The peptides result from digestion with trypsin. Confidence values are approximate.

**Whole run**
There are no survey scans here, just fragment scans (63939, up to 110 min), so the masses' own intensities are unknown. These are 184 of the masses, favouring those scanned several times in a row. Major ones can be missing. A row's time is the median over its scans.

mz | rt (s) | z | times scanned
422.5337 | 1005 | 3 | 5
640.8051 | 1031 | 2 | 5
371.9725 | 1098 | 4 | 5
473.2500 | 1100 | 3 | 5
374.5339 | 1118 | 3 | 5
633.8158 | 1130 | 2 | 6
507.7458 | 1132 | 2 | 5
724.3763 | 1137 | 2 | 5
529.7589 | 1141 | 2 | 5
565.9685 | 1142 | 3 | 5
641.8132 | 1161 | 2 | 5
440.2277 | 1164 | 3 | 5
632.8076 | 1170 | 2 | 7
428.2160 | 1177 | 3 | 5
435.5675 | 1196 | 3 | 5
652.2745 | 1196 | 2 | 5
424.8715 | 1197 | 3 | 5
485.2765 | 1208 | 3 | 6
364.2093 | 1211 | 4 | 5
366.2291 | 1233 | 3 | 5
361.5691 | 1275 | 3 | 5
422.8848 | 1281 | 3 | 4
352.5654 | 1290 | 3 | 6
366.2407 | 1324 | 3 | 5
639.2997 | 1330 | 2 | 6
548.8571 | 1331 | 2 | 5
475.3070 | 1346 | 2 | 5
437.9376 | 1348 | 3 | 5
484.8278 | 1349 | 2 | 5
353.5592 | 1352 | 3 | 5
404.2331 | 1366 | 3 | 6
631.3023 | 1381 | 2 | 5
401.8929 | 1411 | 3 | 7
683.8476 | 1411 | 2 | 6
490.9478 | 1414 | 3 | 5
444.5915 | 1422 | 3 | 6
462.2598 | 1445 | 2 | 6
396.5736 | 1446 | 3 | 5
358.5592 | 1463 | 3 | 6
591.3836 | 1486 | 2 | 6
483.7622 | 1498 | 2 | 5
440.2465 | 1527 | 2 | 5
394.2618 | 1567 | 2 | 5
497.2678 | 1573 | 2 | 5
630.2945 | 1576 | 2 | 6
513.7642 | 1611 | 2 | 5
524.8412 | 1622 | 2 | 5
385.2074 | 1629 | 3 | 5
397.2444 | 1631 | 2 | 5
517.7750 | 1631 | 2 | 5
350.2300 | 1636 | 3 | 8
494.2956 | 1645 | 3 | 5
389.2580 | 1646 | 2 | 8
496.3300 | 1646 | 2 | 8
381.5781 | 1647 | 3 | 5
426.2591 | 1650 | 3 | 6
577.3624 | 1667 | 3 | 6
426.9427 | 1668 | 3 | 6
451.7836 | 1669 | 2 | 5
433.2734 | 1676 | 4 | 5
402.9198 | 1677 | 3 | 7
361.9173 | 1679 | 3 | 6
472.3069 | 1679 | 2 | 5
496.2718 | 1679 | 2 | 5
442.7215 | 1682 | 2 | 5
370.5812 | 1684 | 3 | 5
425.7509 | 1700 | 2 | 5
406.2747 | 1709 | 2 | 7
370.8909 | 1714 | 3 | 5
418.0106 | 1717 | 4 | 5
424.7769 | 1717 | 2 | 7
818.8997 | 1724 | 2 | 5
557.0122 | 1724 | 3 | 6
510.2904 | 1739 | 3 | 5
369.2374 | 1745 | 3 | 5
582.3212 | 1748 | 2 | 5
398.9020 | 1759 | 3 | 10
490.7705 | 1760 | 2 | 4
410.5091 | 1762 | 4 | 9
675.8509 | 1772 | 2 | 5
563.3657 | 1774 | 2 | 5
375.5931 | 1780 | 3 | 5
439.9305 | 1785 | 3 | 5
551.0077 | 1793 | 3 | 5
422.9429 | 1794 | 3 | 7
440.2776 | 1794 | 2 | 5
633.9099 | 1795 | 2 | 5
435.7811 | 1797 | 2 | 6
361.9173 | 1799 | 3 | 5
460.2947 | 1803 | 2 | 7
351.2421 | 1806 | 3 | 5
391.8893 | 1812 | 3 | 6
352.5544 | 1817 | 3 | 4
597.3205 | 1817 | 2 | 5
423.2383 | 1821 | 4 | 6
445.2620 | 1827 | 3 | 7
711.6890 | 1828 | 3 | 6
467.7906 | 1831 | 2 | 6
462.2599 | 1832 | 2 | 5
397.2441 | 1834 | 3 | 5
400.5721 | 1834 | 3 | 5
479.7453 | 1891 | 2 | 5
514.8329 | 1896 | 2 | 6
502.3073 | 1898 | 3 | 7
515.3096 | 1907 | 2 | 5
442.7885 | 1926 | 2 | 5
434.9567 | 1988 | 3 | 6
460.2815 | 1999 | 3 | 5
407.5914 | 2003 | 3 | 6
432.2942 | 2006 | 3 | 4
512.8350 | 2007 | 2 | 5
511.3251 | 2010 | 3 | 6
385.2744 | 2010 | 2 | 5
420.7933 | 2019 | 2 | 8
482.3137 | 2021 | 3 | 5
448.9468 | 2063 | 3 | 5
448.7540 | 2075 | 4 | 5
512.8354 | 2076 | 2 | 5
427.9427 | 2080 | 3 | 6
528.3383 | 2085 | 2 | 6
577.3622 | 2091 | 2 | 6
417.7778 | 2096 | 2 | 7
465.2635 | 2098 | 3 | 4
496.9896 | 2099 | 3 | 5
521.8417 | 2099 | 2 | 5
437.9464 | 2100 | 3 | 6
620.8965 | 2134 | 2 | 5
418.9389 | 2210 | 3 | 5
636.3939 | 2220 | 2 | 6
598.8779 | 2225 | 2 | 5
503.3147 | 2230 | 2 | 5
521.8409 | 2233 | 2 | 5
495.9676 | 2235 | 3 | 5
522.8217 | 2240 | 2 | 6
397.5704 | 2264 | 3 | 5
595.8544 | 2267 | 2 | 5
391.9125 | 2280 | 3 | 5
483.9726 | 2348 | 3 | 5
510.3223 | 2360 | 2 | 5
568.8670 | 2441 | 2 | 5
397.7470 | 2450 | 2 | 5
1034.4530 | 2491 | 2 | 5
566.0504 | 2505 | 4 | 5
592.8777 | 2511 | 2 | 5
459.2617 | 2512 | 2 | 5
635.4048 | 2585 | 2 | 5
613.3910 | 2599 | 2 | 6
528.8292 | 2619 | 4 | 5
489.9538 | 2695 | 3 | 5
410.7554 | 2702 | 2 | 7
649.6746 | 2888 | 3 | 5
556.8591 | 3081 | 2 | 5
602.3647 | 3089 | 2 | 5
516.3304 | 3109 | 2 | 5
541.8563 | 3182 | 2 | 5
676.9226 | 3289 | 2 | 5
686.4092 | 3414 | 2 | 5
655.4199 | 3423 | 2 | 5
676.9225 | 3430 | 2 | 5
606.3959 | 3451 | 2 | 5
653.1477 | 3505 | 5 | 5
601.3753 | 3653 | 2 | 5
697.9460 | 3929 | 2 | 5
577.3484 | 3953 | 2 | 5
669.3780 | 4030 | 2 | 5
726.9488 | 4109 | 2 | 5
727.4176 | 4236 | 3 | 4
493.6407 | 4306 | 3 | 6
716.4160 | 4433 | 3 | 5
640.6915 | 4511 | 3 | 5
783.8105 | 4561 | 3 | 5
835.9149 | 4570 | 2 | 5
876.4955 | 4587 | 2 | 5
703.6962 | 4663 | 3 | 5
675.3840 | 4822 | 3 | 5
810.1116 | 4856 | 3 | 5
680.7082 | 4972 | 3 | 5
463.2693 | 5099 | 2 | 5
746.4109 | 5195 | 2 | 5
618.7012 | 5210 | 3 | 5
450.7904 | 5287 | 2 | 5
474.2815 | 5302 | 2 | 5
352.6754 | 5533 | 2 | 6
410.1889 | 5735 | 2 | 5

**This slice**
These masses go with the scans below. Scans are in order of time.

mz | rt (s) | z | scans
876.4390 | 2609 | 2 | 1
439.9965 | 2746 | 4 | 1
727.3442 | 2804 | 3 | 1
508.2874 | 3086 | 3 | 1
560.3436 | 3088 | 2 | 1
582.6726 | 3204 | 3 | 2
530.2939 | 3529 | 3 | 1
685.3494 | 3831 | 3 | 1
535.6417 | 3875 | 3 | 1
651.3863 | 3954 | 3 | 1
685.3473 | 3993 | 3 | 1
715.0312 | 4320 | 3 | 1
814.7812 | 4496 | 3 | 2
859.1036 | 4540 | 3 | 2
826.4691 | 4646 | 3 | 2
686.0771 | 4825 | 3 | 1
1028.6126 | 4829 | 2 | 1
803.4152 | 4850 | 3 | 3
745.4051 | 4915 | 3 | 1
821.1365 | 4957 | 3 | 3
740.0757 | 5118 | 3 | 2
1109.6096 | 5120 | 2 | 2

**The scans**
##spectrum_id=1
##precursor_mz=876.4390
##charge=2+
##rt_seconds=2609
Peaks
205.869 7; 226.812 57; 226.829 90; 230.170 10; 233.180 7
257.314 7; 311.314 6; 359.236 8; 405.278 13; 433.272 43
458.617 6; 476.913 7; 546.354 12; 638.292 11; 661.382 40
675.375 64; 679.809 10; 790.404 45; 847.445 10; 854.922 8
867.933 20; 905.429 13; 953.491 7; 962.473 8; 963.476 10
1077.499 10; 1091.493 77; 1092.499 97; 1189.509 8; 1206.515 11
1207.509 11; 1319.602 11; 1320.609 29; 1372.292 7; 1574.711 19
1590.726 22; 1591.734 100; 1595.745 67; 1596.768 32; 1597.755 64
Leading candidate: [+304.2071]-QLDGEDDNTTIAR
Estimated confidence: confident, 99%
Next best: nothing close
Fragment matches: 1092.499 y10 M+1, 1091.493 y10, 675.375 y6, 790.404 y7, 433.272 b1, 661.382 b3, 405.278 a1, 905.429 y8, 546.354 b2, 1319.602 y12, 1207.509 y11 M+1, 1206.515 y11, 847.445 b5, 1077.499 b7, 962.473 b6, 359.236 y3

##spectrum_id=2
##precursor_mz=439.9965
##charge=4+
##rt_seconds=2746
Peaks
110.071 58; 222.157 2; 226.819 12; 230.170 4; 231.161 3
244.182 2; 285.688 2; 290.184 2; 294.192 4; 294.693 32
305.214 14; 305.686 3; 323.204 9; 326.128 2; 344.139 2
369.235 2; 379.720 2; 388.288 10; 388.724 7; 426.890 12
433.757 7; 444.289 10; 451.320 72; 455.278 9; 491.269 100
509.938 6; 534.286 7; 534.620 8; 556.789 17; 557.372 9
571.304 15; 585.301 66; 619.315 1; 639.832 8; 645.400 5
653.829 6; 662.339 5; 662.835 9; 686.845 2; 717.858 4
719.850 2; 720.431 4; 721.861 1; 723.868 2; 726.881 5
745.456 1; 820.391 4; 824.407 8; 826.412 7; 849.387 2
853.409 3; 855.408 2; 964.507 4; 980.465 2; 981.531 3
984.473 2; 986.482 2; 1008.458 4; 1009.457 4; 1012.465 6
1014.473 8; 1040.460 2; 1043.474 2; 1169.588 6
Leading candidate: [+304.2071]-RLYEDMGHK[+304.2071]
Estimated confidence: confident, 99%
Next best: nothing close
Fragment matches: 491.269 b5++, 451.320 y1, 585.301 b7++, 110.071 imm H, 294.693 y2++, 556.789 b6++, 305.214 whole tag, 557.372 b2-NH3, 323.204 y3++, 639.832 y8-H2O++, 388.724 y4++, 433.757 b4++, 653.829 b8++, 1169.588 b7, 645.400 y3, 964.507 b5-NH3, 720.431 b3-NH3, 981.531 b5, 231.161 b1++, 326.128 int MGH, 369.235 b3++

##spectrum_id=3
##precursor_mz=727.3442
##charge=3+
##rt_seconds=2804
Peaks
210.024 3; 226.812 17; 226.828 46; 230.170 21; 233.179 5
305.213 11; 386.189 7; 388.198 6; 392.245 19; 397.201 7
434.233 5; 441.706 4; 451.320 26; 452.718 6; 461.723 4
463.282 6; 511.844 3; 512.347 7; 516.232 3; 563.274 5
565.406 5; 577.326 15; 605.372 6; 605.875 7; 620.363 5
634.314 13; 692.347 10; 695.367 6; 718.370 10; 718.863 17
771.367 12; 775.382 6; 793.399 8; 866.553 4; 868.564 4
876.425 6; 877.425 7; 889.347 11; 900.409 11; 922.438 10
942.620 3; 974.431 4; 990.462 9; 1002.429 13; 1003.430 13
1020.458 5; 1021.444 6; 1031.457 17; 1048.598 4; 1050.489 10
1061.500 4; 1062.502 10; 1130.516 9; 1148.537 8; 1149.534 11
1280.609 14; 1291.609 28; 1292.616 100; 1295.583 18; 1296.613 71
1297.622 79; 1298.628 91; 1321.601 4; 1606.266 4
Leading candidate: [+304.2071]-SGQDTEQVMEHAESATR
Estimated confidence: confident, 99%
Next best: nothing close
Fragment matches: 392.245 b1, 1031.457 y9, 577.326 b3, 1280.609 b9, 634.314 y6, 771.367 y7, 305.213 whole tag, 900.409 y8, 1050.489 b7, 692.347 b4, 922.438 b6, 1130.516 y10, 793.399 b5, 386.189 y7++, 775.382 b5-H2O, 563.274 y5, 434.233 y4, 441.706 y8-H2O++, 516.232 y9++

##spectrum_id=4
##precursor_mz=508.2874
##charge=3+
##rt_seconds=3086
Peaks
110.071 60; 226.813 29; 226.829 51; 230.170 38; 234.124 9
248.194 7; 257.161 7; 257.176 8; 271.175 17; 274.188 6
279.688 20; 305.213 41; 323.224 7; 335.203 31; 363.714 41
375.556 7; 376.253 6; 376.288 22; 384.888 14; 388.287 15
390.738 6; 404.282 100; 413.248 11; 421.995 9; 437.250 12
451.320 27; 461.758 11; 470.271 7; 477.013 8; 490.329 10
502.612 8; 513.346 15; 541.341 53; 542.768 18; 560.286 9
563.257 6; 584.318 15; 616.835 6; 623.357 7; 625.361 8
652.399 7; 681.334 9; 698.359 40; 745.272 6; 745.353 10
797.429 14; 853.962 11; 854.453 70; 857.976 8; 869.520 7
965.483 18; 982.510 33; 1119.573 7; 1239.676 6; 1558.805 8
Leading candidate: [+304.2071]-VHQGVNFYVR
Estimated confidence: confident, 99%
Next best: nothing close
Fragment matches: 404.282 b1, 854.453 y7, 110.071 imm H, 541.341 b2, 305.213 whole tag, 363.714 b4++, 698.359 y5, 982.510 y8, 335.203 b3++, 376.288 a1, 965.483 y8-NH3, 271.175 b2++, 513.346 a2, 584.318 y4, 797.429 y6, 437.250 y3, 461.758 b6-NH3++, 413.248 b5++, 681.334 y5-NH3, 560.286 y9++, 502.612 parent-NH3+++, 1119.573 y9, 470.271 b6++, 257.161 y2-NH3, 274.188 y2

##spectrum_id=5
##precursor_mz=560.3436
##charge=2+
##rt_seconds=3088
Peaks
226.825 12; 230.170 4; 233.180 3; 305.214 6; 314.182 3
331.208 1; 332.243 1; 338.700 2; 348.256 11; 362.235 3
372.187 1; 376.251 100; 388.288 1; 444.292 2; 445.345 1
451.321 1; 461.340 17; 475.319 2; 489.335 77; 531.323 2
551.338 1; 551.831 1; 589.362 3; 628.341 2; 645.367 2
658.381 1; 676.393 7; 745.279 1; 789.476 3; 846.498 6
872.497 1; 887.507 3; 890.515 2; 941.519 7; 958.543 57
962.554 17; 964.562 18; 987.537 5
Leading candidate: [+304.2071]-GINSLGVR
Estimated confidence: probable, 90%
Next best: nothing close
Fragment matches: 676.393 b4, 305.214 whole tag, 846.498 b6, 314.182 y3-NH3, 589.362 b3, 789.476 b5, 362.235 b1, 475.319 b2, 645.367 y6, 628.341 y6-NH3, 444.292 y4, 531.323 y5, 331.208 y3, 551.338 parent-H2O++, 658.381 b4-H2O, 551.831 parent-NH3++

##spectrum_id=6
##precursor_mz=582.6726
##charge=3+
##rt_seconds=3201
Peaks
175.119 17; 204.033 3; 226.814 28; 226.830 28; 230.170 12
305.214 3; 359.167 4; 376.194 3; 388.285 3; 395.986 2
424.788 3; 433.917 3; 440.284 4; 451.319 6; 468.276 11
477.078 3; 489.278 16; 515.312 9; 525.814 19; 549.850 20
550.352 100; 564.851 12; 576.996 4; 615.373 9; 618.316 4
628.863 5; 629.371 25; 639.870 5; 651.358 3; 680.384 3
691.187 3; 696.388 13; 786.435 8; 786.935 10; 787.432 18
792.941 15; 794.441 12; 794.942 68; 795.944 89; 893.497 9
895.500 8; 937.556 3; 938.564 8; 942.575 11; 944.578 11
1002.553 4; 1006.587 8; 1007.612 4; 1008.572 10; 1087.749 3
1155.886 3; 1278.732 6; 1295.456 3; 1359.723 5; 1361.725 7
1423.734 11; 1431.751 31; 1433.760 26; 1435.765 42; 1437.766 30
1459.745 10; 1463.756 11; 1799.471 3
Leading candidate: [+304.2071]-YIDK[+304.2071]ELSNR
Estimated confidence: confident, 99%
Next best: nothing close
Fragment matches: 629.371 b5++, 525.814 y6++, 175.119 y1, 489.278 y4, 696.388 b3, 564.851 b4++, 468.276 b1, 1278.732 y8, 639.870 y8++, 576.996 parent-NH3+++, 359.167 y3-NH3, 440.284 a1, 618.316 y5, 305.214 whole tag, 376.194 y3

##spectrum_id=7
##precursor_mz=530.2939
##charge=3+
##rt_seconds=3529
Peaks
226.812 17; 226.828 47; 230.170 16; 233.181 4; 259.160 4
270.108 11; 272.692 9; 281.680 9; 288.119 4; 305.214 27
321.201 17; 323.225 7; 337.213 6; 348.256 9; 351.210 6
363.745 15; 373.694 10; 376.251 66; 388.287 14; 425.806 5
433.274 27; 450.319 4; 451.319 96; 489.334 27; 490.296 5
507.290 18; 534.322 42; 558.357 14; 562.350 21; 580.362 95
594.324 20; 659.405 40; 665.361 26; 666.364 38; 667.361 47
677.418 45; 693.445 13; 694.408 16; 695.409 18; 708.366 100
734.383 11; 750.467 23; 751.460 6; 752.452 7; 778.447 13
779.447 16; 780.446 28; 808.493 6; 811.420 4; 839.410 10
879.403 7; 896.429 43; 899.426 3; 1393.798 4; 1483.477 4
Leading candidate: [+304.2071]-AMSNMGIEK[+304.2071]
Estimated confidence: confident, 99%
Next best: nothing close
Fragment matches: 708.366 b4, 451.319 y1, 580.362 y2, 376.251 b1, 896.429 b6, 305.214 whole tag, 750.467 y4, 562.350 y2-H2O, 594.324 b3, 507.290 b2, 693.445 y3, 839.410 b5, 348.256 a1, 281.680 y2-H2O++, 879.403 b6-NH3

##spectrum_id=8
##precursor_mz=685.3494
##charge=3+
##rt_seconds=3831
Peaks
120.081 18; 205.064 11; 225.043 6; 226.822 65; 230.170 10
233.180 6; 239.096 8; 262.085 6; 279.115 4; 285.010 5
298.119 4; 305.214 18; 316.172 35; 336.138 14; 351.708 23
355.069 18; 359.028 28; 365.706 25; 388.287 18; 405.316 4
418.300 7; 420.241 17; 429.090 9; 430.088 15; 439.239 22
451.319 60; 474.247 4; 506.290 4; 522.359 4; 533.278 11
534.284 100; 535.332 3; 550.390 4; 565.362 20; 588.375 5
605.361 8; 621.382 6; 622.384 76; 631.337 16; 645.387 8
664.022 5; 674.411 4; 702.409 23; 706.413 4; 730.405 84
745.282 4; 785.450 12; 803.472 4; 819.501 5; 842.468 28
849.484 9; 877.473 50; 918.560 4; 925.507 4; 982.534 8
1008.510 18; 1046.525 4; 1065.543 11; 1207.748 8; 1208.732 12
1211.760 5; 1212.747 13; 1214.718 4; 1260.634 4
Leading candidate: [+304.2071]-DNPVFMGM[+15.9949]GYGNK[+304.2071]
Estimated confidence: confident, 99%
Next best: nothing close
Fragment matches: 534.284 b2, 730.405 b4, 622.384 y3, 451.319 y1, 877.473 b5, 842.468 y5, 702.409 a4, 565.362 y2, 120.081 imm F, 1008.510 b6, 305.214 whole tag, 420.241 b1, 631.337 b3, 336.138 int FMG, 785.450 y4, 1065.543 b7, 205.064 int GM[+15.9949], 849.484 a5, 605.361 y3-NH3, 262.085 int GM[+15.9949]G, 279.115 int FM, 506.290 a2, 1260.634 y9-CH4SO, 1046.525 y7, 925.507 y6-CH4SO

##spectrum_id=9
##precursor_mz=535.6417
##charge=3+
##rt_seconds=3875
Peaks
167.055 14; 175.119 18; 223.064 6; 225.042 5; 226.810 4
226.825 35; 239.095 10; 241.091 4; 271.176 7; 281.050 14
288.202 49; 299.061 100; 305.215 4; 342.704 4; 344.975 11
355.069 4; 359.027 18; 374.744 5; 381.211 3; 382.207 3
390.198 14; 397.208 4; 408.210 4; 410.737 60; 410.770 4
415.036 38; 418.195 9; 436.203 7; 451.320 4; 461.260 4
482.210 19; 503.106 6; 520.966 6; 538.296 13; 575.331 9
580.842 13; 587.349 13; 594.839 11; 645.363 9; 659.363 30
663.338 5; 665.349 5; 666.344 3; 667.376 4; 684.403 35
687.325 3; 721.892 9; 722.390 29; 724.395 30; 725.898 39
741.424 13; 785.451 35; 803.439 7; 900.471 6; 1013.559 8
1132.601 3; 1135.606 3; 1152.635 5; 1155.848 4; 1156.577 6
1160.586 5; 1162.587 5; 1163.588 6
Leading candidate: [+304.2071]-MRLDTPGLEIR
Estimated confidence: confident, 99%
Next best: nothing close
Fragment matches: 410.737 b4++, 288.202 y2, 785.451 y7, 684.403 y6, 659.363 b9++, 175.119 y1, 587.349 y5, 538.296 b7++, 594.839 b8++, 575.331 b2-NH3, 1013.559 y9, 803.439 b4-NH3, 271.176 y2-NH3, 900.471 y8, 1152.635 y10-NH3, 397.208 int PGLE, 342.704 y6++, 461.260 b5++, 667.376 y6-NH3, 305.215 whole tag

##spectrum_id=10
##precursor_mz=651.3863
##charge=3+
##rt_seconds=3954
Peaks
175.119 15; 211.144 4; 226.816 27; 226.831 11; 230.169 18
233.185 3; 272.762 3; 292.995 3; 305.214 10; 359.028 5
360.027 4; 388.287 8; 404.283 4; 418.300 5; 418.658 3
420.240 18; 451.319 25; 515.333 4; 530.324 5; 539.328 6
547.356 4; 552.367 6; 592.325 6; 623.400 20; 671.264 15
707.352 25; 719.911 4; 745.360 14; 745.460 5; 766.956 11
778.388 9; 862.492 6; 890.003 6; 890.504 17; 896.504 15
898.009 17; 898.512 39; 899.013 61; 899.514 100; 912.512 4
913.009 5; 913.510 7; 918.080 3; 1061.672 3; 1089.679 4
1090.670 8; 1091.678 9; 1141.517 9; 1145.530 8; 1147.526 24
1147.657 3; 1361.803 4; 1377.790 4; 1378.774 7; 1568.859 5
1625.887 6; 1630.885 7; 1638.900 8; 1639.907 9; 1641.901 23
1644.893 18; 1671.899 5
Leading candidate: [+304.2071]-DTADALNK[+304.2071]LNLR
Estimated confidence: probable, 90%
Next best: nothing close
Fragment matches: 707.352 b4, 623.400 y8++, 420.240 b1, 175.119 y1, 766.956 y11++, 305.214 whole tag, 778.388 b5, 592.325 b3, 515.333 y4, 1061.672 y6

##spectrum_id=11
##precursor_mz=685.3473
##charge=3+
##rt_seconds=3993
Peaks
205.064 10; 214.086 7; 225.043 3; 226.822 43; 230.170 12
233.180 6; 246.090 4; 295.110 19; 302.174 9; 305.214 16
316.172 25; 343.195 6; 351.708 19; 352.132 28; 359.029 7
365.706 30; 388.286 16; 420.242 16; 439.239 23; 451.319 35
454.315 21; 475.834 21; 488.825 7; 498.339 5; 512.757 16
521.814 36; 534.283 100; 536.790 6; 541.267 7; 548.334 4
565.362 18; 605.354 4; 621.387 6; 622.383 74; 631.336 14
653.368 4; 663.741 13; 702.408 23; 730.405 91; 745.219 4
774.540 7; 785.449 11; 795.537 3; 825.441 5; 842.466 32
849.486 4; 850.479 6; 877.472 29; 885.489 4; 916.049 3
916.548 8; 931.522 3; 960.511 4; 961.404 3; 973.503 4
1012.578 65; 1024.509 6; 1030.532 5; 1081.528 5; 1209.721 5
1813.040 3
The same precursor as scan 8, but 3 min later. A modification may sit on another residue here, which would move the fragments between the two sites. The peaks in common include scan 8's b3, b4, b5, y1, y2, y3, y4 and y5.
Leading candidate: [+304.2071]-DNPVFM[+15.9949]GMGYGNK[+304.2071]
Estimated confidence: confident, 99%
Next best: nothing close
Fragment matches: 534.283 b2, 730.405 b4, 622.383 y3, 451.319 y1, 842.466 y5, 877.472 b5, 352.132 int FM[+15.9949]G, 702.408 a4, 295.110 int FM[+15.9949], 565.362 y2, 420.242 b1, 305.214 whole tag, 631.336 b3, 785.449 y4, 205.064 int M[+15.9949]G, 1024.509 b6, 1081.528 b7, 825.441 y5-NH3, 1030.532 y7, 973.503 y6, 605.354 y3-NH3, 548.334 y2-NH3, 960.511 b6-CH4SO, 246.090 int GMG

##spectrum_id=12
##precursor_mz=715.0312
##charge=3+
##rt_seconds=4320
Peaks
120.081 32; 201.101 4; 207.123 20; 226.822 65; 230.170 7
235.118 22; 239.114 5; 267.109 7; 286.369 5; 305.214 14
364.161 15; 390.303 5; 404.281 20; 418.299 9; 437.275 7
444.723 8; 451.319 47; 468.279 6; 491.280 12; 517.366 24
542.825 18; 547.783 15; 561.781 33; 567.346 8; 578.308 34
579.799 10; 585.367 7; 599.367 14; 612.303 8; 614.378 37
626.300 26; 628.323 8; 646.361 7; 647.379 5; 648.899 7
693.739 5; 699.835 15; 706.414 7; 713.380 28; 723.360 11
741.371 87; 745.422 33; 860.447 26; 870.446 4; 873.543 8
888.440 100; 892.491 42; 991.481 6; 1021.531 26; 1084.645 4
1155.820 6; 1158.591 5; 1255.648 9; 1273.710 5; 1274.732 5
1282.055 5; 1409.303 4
Leading candidate: [+304.2071]-GESYFPHEFMYK[+304.2071]
Estimated confidence: confident, 99%
Next best: nothing close
Fragment matches: 888.440 b5, 741.371 b4, 451.319 y1, 892.491 y4, 614.378 y2, 578.308 b3, 561.781 b7++, 745.422 y3, 120.081 imm F, 713.380 a4, 626.300 b8++, 1021.531 y5, 860.447 a5, 235.118 int PH, 207.123 int PH-CO, 699.835 b9++, 364.161 int PHE, 305.214 whole tag, 491.280 b2, 723.360 b4-H2O, 579.799 y6++, 1255.648 y7, 628.323 y7++, 267.109 int HE, 1158.591 y6, 239.114 int HE-CO

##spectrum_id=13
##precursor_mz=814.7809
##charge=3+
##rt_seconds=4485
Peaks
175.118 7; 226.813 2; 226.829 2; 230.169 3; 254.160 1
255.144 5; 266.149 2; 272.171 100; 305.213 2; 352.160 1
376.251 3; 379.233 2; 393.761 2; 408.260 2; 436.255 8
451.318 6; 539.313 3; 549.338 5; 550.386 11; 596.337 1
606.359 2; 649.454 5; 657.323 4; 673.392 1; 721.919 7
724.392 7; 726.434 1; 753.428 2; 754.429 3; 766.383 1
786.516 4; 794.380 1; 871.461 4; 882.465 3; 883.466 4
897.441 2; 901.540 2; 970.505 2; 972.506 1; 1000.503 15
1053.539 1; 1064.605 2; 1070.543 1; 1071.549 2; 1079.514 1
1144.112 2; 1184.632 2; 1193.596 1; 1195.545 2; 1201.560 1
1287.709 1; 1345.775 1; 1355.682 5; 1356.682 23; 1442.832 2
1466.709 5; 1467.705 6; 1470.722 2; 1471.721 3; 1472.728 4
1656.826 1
Leading candidate: [+304.2071]-AYGQFEPPALYDHVVK[+304.2071]
Estimated confidence: confident, 99%
Next best: nothing close
Fragment matches: 1000.503 b6, 550.386 y2, 721.919 y10++, 724.392 b4, 451.318 y1, 649.454 y3, 786.516 y4, 871.461 b5, 657.323 int PPALYD, 376.251 b1, 539.313 b2, 305.213 whole tag, 1442.832 y10, 266.149 int PPA, 901.540 y5, 379.233 int PPAL, 393.761 y4++, 1064.605 y6, 897.441 b13++, 972.506 a6, 673.392 y9++, 596.337 b3, 1656.826 b12, 1345.775 y9, 352.160 int DHV
Likely co-fragmented peptide: [+304.2071]-MLGFESTIGDPR, charge 2, m/z 813.93; its peaks: 175.118 y1, 272.171 y2, 549.338 b2, 606.359 b3, 753.428 b4, 882.465 b5, 1070.543 b7, 1355.682 b10

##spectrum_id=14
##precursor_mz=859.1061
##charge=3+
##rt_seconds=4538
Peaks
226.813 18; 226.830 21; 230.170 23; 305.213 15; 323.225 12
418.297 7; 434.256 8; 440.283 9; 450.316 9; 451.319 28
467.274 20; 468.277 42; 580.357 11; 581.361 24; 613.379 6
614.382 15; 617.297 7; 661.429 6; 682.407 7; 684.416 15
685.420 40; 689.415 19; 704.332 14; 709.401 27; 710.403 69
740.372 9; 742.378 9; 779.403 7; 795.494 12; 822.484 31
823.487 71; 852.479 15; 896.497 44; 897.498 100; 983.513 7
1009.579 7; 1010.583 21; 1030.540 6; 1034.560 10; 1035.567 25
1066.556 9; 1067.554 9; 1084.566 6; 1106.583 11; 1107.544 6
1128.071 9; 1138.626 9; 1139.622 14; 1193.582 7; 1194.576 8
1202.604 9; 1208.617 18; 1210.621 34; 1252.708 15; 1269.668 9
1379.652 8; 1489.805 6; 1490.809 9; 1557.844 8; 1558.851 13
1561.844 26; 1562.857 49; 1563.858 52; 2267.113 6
Leading candidate: [+304.2071]-VGLDYMTLGQSSTTLSGGEAQR
Estimated confidence: probable, 90%
Next best: nothing close
Fragment matches: 689.415 b4, 305.213 whole tag, 852.479 b5, 704.332 y7, 1067.554 b7-H2O M+1, 1066.556 b7-H2O, 1194.576 y12 M+1, 1193.582 y12, 983.513 b6, 617.297 y6, 1084.566 b7

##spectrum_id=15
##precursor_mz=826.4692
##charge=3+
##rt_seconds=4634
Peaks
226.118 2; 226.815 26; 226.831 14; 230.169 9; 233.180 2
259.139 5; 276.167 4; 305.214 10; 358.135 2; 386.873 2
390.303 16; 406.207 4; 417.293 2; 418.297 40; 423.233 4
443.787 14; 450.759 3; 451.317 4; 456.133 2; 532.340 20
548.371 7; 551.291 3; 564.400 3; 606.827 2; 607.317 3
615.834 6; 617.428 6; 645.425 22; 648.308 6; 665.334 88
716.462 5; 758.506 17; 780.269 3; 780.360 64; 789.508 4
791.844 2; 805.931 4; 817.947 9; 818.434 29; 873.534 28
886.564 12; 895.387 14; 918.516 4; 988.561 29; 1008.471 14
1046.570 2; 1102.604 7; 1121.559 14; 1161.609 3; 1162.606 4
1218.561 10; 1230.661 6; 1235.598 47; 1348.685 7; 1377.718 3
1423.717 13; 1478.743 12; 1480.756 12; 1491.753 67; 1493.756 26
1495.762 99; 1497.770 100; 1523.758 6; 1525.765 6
Leading candidate: [+304.2071]-LQDGSIQDVAM[+15.9949]IPPQIK[+304.2071]
Estimated confidence: probable, 90%
Next best: nothing close
Fragment matches: 418.297 b1, 390.303 a1, 443.787 y5++, 886.564 y5, 1478.743 b11, 305.214 whole tag, 451.317 y1, 789.508 y4, 918.516 b6, 1161.609 b8, 564.400 y2, 1046.570 b7
Likely co-fragmented peptide: [+304.2071]-INLLDDNQFTR, charge 2, m/z 826.95; its peaks: 276.167 y2, 423.233 y3, 532.340 b2, 551.291 y4, 645.425 b3, 665.334 y5, 758.506 b4, 780.360 y6, 873.534 b5, 895.387 y7, 988.561 b6, 1008.471 y8, 1102.604 b7, 1121.559 y9, 1230.661 b8, 1235.598 y10, 1377.718 b9

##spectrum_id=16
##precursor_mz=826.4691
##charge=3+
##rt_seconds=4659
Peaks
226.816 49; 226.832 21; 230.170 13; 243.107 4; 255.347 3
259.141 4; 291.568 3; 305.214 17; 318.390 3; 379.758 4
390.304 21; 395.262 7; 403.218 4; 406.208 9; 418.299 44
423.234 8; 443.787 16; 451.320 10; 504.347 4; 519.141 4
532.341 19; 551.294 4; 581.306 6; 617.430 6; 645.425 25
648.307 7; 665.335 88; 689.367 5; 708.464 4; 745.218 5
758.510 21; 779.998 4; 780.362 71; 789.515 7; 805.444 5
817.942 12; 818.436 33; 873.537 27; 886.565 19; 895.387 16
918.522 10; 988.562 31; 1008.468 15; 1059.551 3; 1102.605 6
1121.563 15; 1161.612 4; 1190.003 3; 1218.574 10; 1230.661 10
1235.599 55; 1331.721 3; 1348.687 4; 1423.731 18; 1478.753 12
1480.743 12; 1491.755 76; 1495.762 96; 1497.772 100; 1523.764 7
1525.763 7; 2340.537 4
The same precursor as scan 15 and at about the same time. Recurring here: scan 15's b1, b6, b8, b11, y1, y4, y5 and y5++.
Leading candidate: [+304.2071]-LQDGSIQDVAM[+15.9949]IPPQIK[+304.2071]
Estimated confidence: probable, 90%
Next best: nothing close
Fragment matches: 418.299 b1, 390.304 a1, 886.565 y5, 305.214 whole tag, 443.787 y5++, 1478.753 b11, 451.320 y1, 918.522 b6, 395.262 y4++, 789.515 y4, 805.444 b5, 1161.612 b8, 1331.721 b10
Likely co-fragmented peptide: [+304.2071]-INLLDDNQFTR, charge 2, m/z 826.95; its peaks: 423.234 y3, 532.341 b2, 551.294 y4, 645.425 b3, 665.335 y5, 758.510 b4, 780.362 y6, 873.537 b5, 895.387 y7, 988.562 b6, 1008.468 y8, 1102.605 b7, 1121.563 y9, 1230.661 b8, 1235.599 y10

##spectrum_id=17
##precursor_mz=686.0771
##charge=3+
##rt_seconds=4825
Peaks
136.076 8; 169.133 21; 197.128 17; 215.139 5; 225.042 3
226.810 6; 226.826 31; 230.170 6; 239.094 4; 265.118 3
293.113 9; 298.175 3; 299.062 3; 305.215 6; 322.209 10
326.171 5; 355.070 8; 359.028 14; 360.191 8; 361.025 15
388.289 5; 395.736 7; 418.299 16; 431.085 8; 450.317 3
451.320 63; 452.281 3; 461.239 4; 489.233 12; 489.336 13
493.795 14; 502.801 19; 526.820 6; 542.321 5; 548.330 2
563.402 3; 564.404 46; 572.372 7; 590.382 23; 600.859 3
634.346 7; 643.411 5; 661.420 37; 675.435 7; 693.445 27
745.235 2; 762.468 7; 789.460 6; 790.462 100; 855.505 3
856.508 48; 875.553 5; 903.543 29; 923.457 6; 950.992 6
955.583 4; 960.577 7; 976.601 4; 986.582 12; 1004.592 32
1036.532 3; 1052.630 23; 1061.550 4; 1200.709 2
Leading candidate: [+304.2071]-IATAEITPVYEIK[+304.2071]
Estimated confidence: confident, 99%
Next best: nothing close
Fragment matches: 790.462 b5, 451.320 y1, 856.508 y4, 564.404 y2, 661.420 b4, 1004.592 b7, 903.543 b6, 693.445 y3, 1052.630 y6, 590.382 b3, 169.133 int PV-CO, 197.128 int PV, 418.299 b1, 489.336 b2, 489.233 int PVYE, 986.582 b7-H2O, 293.113 int YE, 136.076 imm Y, 360.191 int PVY, 762.468 a5, 572.372 b3-H2O, 675.435 y3-H2O, 526.820 y6++, 305.215 whole tag, 643.411 b4-H2O, 875.553 a6, 215.139 int IT, 955.583 y5, 461.239 int TPVY, 976.601 a7, 265.118 int YE-CO, 298.175 int TPV, 1200.709 b9

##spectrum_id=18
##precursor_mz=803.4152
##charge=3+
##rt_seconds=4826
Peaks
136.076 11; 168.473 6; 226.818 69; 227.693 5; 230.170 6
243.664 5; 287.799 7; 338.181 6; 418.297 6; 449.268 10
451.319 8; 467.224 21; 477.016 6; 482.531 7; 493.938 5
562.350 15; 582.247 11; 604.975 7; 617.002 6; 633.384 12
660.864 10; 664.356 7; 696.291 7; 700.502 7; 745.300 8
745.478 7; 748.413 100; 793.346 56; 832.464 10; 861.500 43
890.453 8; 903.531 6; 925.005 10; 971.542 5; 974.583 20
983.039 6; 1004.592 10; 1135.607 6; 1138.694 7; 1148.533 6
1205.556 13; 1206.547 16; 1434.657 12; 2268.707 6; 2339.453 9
Leading candidate: [+304.2071]-GSLADILTQGNLQPNN[+0.9840]EYR
Estimated confidence: confident, 98%
Next best: nothing close
Fragment matches: 748.413 b5, 793.346 y6, 861.500 b6, 467.224 y3, 974.583 b7, 562.350 b3, 1205.556 y10, 633.384 b4, 1434.657 y12, 136.076 imm Y, 582.247 y4, 449.268 b2, 696.291 y5, 338.181 y2, 1148.533 y9

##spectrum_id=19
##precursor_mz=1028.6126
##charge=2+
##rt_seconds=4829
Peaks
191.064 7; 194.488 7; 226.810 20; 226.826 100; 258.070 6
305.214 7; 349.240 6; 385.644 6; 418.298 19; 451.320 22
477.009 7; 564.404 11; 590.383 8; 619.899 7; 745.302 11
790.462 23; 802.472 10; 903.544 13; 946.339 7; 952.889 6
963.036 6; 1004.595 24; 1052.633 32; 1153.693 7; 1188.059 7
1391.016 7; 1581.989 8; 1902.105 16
The same neutral mass as scan 17, in a different charge state and at about the same time. Shared peaks include scan 17's b1, b3, b5, b6, b7, y1, y2 and y6.
Leading candidate: [+304.2071]-IATAEITPVYEIK[+304.2071]
Estimated confidence: confident, 99%
Next best: nothing close
Fragment matches: 1052.633 y6, 1004.595 b7, 790.462 b5, 451.320 y1, 418.298 b1, 903.544 b6, 564.404 y2, 590.383 b3, 305.214 whole tag

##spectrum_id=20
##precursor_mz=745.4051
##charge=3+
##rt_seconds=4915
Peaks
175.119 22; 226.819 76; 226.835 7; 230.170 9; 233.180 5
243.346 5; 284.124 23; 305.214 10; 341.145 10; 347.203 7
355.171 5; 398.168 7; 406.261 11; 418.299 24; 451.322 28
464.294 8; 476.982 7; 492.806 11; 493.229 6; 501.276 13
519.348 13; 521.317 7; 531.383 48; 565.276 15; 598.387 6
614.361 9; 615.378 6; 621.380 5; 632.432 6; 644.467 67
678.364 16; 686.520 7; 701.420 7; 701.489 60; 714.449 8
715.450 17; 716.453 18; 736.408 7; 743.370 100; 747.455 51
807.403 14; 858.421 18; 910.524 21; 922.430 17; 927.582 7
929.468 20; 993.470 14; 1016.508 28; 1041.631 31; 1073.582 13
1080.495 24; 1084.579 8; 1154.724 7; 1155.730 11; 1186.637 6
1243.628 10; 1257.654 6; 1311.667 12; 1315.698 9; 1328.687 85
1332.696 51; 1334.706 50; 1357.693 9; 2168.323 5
Leading candidate: [+304.2071]-LLIGPEGGLSADEIAM[+15.9949]TAR
Estimated confidence: confident, 99%
Next best: nothing close
Fragment matches: 644.467 b3, 701.489 b4, 531.383 b2, 1041.631 b8, 418.299 b1, 1080.495 y10, 284.124 int GPE, 175.119 y1, 929.468 y9-CH4SO, 922.430 y8, 678.364 y6, 565.276 y5, 993.470 y9, 807.403 y7, 501.276 y5-CH4SO, 341.145 int GPEG, 1243.628 y13-CH4SO, 305.214 whole tag, 614.361 y6-CH4SO, 927.582 b6, 347.203 y3
Likely co-fragmented peptide: [+304.2071]-TLIDYYLER, charge 2, m/z 745.41; its peaks: 519.348 b2, 632.432 b3, 743.370 y5, 747.455 b4, 910.524 b5, 1073.582 b6

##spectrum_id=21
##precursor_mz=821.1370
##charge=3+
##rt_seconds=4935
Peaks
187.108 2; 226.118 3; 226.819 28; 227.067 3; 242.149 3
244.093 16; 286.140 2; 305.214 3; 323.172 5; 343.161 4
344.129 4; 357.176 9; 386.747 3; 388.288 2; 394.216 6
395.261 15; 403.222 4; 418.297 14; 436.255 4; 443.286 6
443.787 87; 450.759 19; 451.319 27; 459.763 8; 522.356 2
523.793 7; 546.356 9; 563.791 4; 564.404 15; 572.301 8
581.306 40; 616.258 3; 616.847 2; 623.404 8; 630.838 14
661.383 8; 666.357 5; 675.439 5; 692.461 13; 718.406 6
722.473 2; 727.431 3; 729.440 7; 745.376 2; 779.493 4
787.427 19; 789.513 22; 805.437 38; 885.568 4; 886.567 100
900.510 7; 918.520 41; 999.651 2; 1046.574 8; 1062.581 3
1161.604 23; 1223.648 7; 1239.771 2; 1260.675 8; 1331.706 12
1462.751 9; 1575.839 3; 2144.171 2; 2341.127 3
Compared with scan 16, this peptide measures about 16.00 Da lighter. The peaks in common include that scan's b6, b8, b10, y1, y4, y4++, y5 and y5++. Shifted by that mass: scan 16's b11 to 1462.751.
Leading candidate: [+304.2071]-LQDGSIQDVAMIPPQIK[+304.2071]
Estimated confidence: confident, 99%
Next best: nothing close
Fragment matches: 886.567 y5, 443.787 y5++, 918.520 b6, 805.437 b5, 451.319 y1, 1161.604 b8, 789.513 y4, 787.427 b5-H2O, 244.093 int QD, 395.261 y4++, 564.404 y2, 418.297 b1, 692.461 y3, 1331.706 b10, 357.176 int IQD, 546.356 b2, 1462.751 b11, 1046.574 b7, 1260.675 b9, 661.383 b3, 900.510 b6-H2O, 718.406 b4, 323.172 int PPQ, 675.439 y3-NH3, 436.255 int IPPQ, 343.161 int QDV, 226.118 int PQ, 1575.839 b12, 386.747 y4-NH3++, 305.214 whole tag, 242.149 int IQ, 286.140 int DVA, 999.651 y6

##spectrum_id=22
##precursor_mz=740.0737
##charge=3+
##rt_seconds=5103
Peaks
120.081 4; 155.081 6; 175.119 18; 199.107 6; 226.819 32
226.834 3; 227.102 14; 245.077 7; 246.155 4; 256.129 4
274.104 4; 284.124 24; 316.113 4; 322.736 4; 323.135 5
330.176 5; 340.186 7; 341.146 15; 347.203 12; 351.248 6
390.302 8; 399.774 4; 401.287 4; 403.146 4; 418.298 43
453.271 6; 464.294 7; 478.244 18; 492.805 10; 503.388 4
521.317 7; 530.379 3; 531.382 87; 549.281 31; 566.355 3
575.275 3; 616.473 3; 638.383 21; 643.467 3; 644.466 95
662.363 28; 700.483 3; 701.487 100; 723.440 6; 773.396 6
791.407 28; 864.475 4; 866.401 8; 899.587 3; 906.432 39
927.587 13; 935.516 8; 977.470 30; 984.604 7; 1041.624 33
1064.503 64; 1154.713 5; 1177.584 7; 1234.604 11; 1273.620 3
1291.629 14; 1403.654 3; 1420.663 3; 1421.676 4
Against scan 20, this peptide measures about 15.99 Da lighter. The peaks in common include scan 20's b1, b2, b3, b4, b6, b8, y1 and y3. Shifted by that mass: that scan's y5 to 549.281, y6 to 662.363, y7 to 791.407, y8 to 906.432, y9 to 977.470.
Leading candidate: [+304.2071]-LLIGPEGGLSADEIAMTAR
Estimated confidence: confident, 99%
Next best: nothing close
Fragment matches: 701.487 b4, 644.466 b3, 531.382 b2, 1064.503 y10, 418.298 b1, 906.432 y8, 1041.624 b8, 549.281 y5, 977.470 y9, 791.407 y7, 662.363 y6, 284.124 int GPE, 175.119 y1, 478.244 y4, 341.146 int GPEG, 1291.629 y13, 227.102 int PE, 927.587 b6, 347.203 y3, 1234.604 y12, 390.302 a1, 1177.584 y11, 245.077 int DE, 984.604 b7, 199.107 int PE-CO, 773.396 y7-H2O, 155.081 int GP, 1154.713 b9, 330.176 y3-NH3, 403.146 int SADE, 503.388 a2, 246.155 y2, 316.113 int ADE, 274.104 int SAD, 1421.676 y14 M+1, 899.587 a6, 1420.663 y14, 616.473 a3, 1273.620 y13-H2O, 1403.654 y14-NH3
Likely co-fragmented peptide: [+304.2071]-IGYPEAFASLYQAEAER, charge 3, m/z 740.38; its peaks: 575.275 y5, 638.383 b3, 864.475 b5, 866.401 y7, 935.516 b6

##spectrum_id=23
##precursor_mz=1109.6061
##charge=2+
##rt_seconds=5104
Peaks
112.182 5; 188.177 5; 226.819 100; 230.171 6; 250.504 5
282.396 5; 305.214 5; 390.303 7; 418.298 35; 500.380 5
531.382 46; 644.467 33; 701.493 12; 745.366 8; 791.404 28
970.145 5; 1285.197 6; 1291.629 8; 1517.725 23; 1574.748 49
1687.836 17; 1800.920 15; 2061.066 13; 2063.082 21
Same neutral mass as scan 22, at another charge and at about the same time. The peaks in common include that scan's b1, b2, b3, b4, y7 and y13.
Leading candidate: [+304.2071]-LLIGPEGGLSADEIAMTAR
Estimated confidence: probable, 90%
Next best: nothing close
Fragment matches: 1574.748 y16, 531.382 b2, 418.298 b1, 644.467 b3, 791.404 y7, 1517.725 y15, 1687.836 y17, 1800.920 y18, 701.493 b4, 1291.629 y13, 390.303 a1, 305.214 whole tag

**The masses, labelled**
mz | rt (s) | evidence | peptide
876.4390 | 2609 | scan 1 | [+304.2071]-QLDGEDDNTTIAR
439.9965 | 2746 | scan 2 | [+304.2071]-RLYEDMGHK[+304.2071]
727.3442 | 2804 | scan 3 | [+304.2071]-SGQDTEQVMEHAESATR
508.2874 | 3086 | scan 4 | [+304.2071]-VHQGVNFYVR
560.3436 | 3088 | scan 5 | [+304.2071]-GINSLGVR
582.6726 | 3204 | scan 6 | [+304.2071]-YIDK[+304.2071]ELSNR
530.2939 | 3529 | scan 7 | [+304.2071]-AMSNMGIEK[+304.2071]
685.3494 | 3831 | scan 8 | [+304.2071]-DNPVFMGM[+15.9949]GYGNK[+304.2071]
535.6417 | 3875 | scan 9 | [+304.2071]-MRLDTPGLEIR
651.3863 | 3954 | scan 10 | [+304.2071]-DTADALNK[+304.2071]LNLR
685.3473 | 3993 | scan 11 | [+304.2071]-DNPVFM[+15.9949]GMGYGNK[+304.2071]
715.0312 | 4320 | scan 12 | [+304.2071]-GESYFPHEFMYK[+304.2071]
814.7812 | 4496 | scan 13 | [+304.2071]-AYGQFEPPALYDHVVK[+304.2071]
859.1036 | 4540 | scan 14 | [+304.2071]-VGLDYMTLGQSSTTLSGGEAQR
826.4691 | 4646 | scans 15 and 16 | [+304.2071]-LQDGSIQDVAM[+15.9949]IPPQIK[+304.2071]
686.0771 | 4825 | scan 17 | [+304.2071]-IATAEITPVYEIK[+304.2071]
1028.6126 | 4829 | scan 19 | [+304.2071]-IATAEITPVYEIK[+304.2071]
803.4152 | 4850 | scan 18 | [+304.2071]-GSLADILTQGNLQPNN[+0.9840]EYR
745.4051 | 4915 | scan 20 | [+304.2071]-LLIGPEGGLSADEIAM[+15.9949]TAR
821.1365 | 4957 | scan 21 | [+304.2071]-LQDGSIQDVAMIPPQIK[+304.2071]
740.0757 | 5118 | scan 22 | [+304.2071]-LLIGPEGGLSADEIAMTAR
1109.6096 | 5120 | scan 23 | [+304.2071]-LLIGPEGGLSADEIAMTAR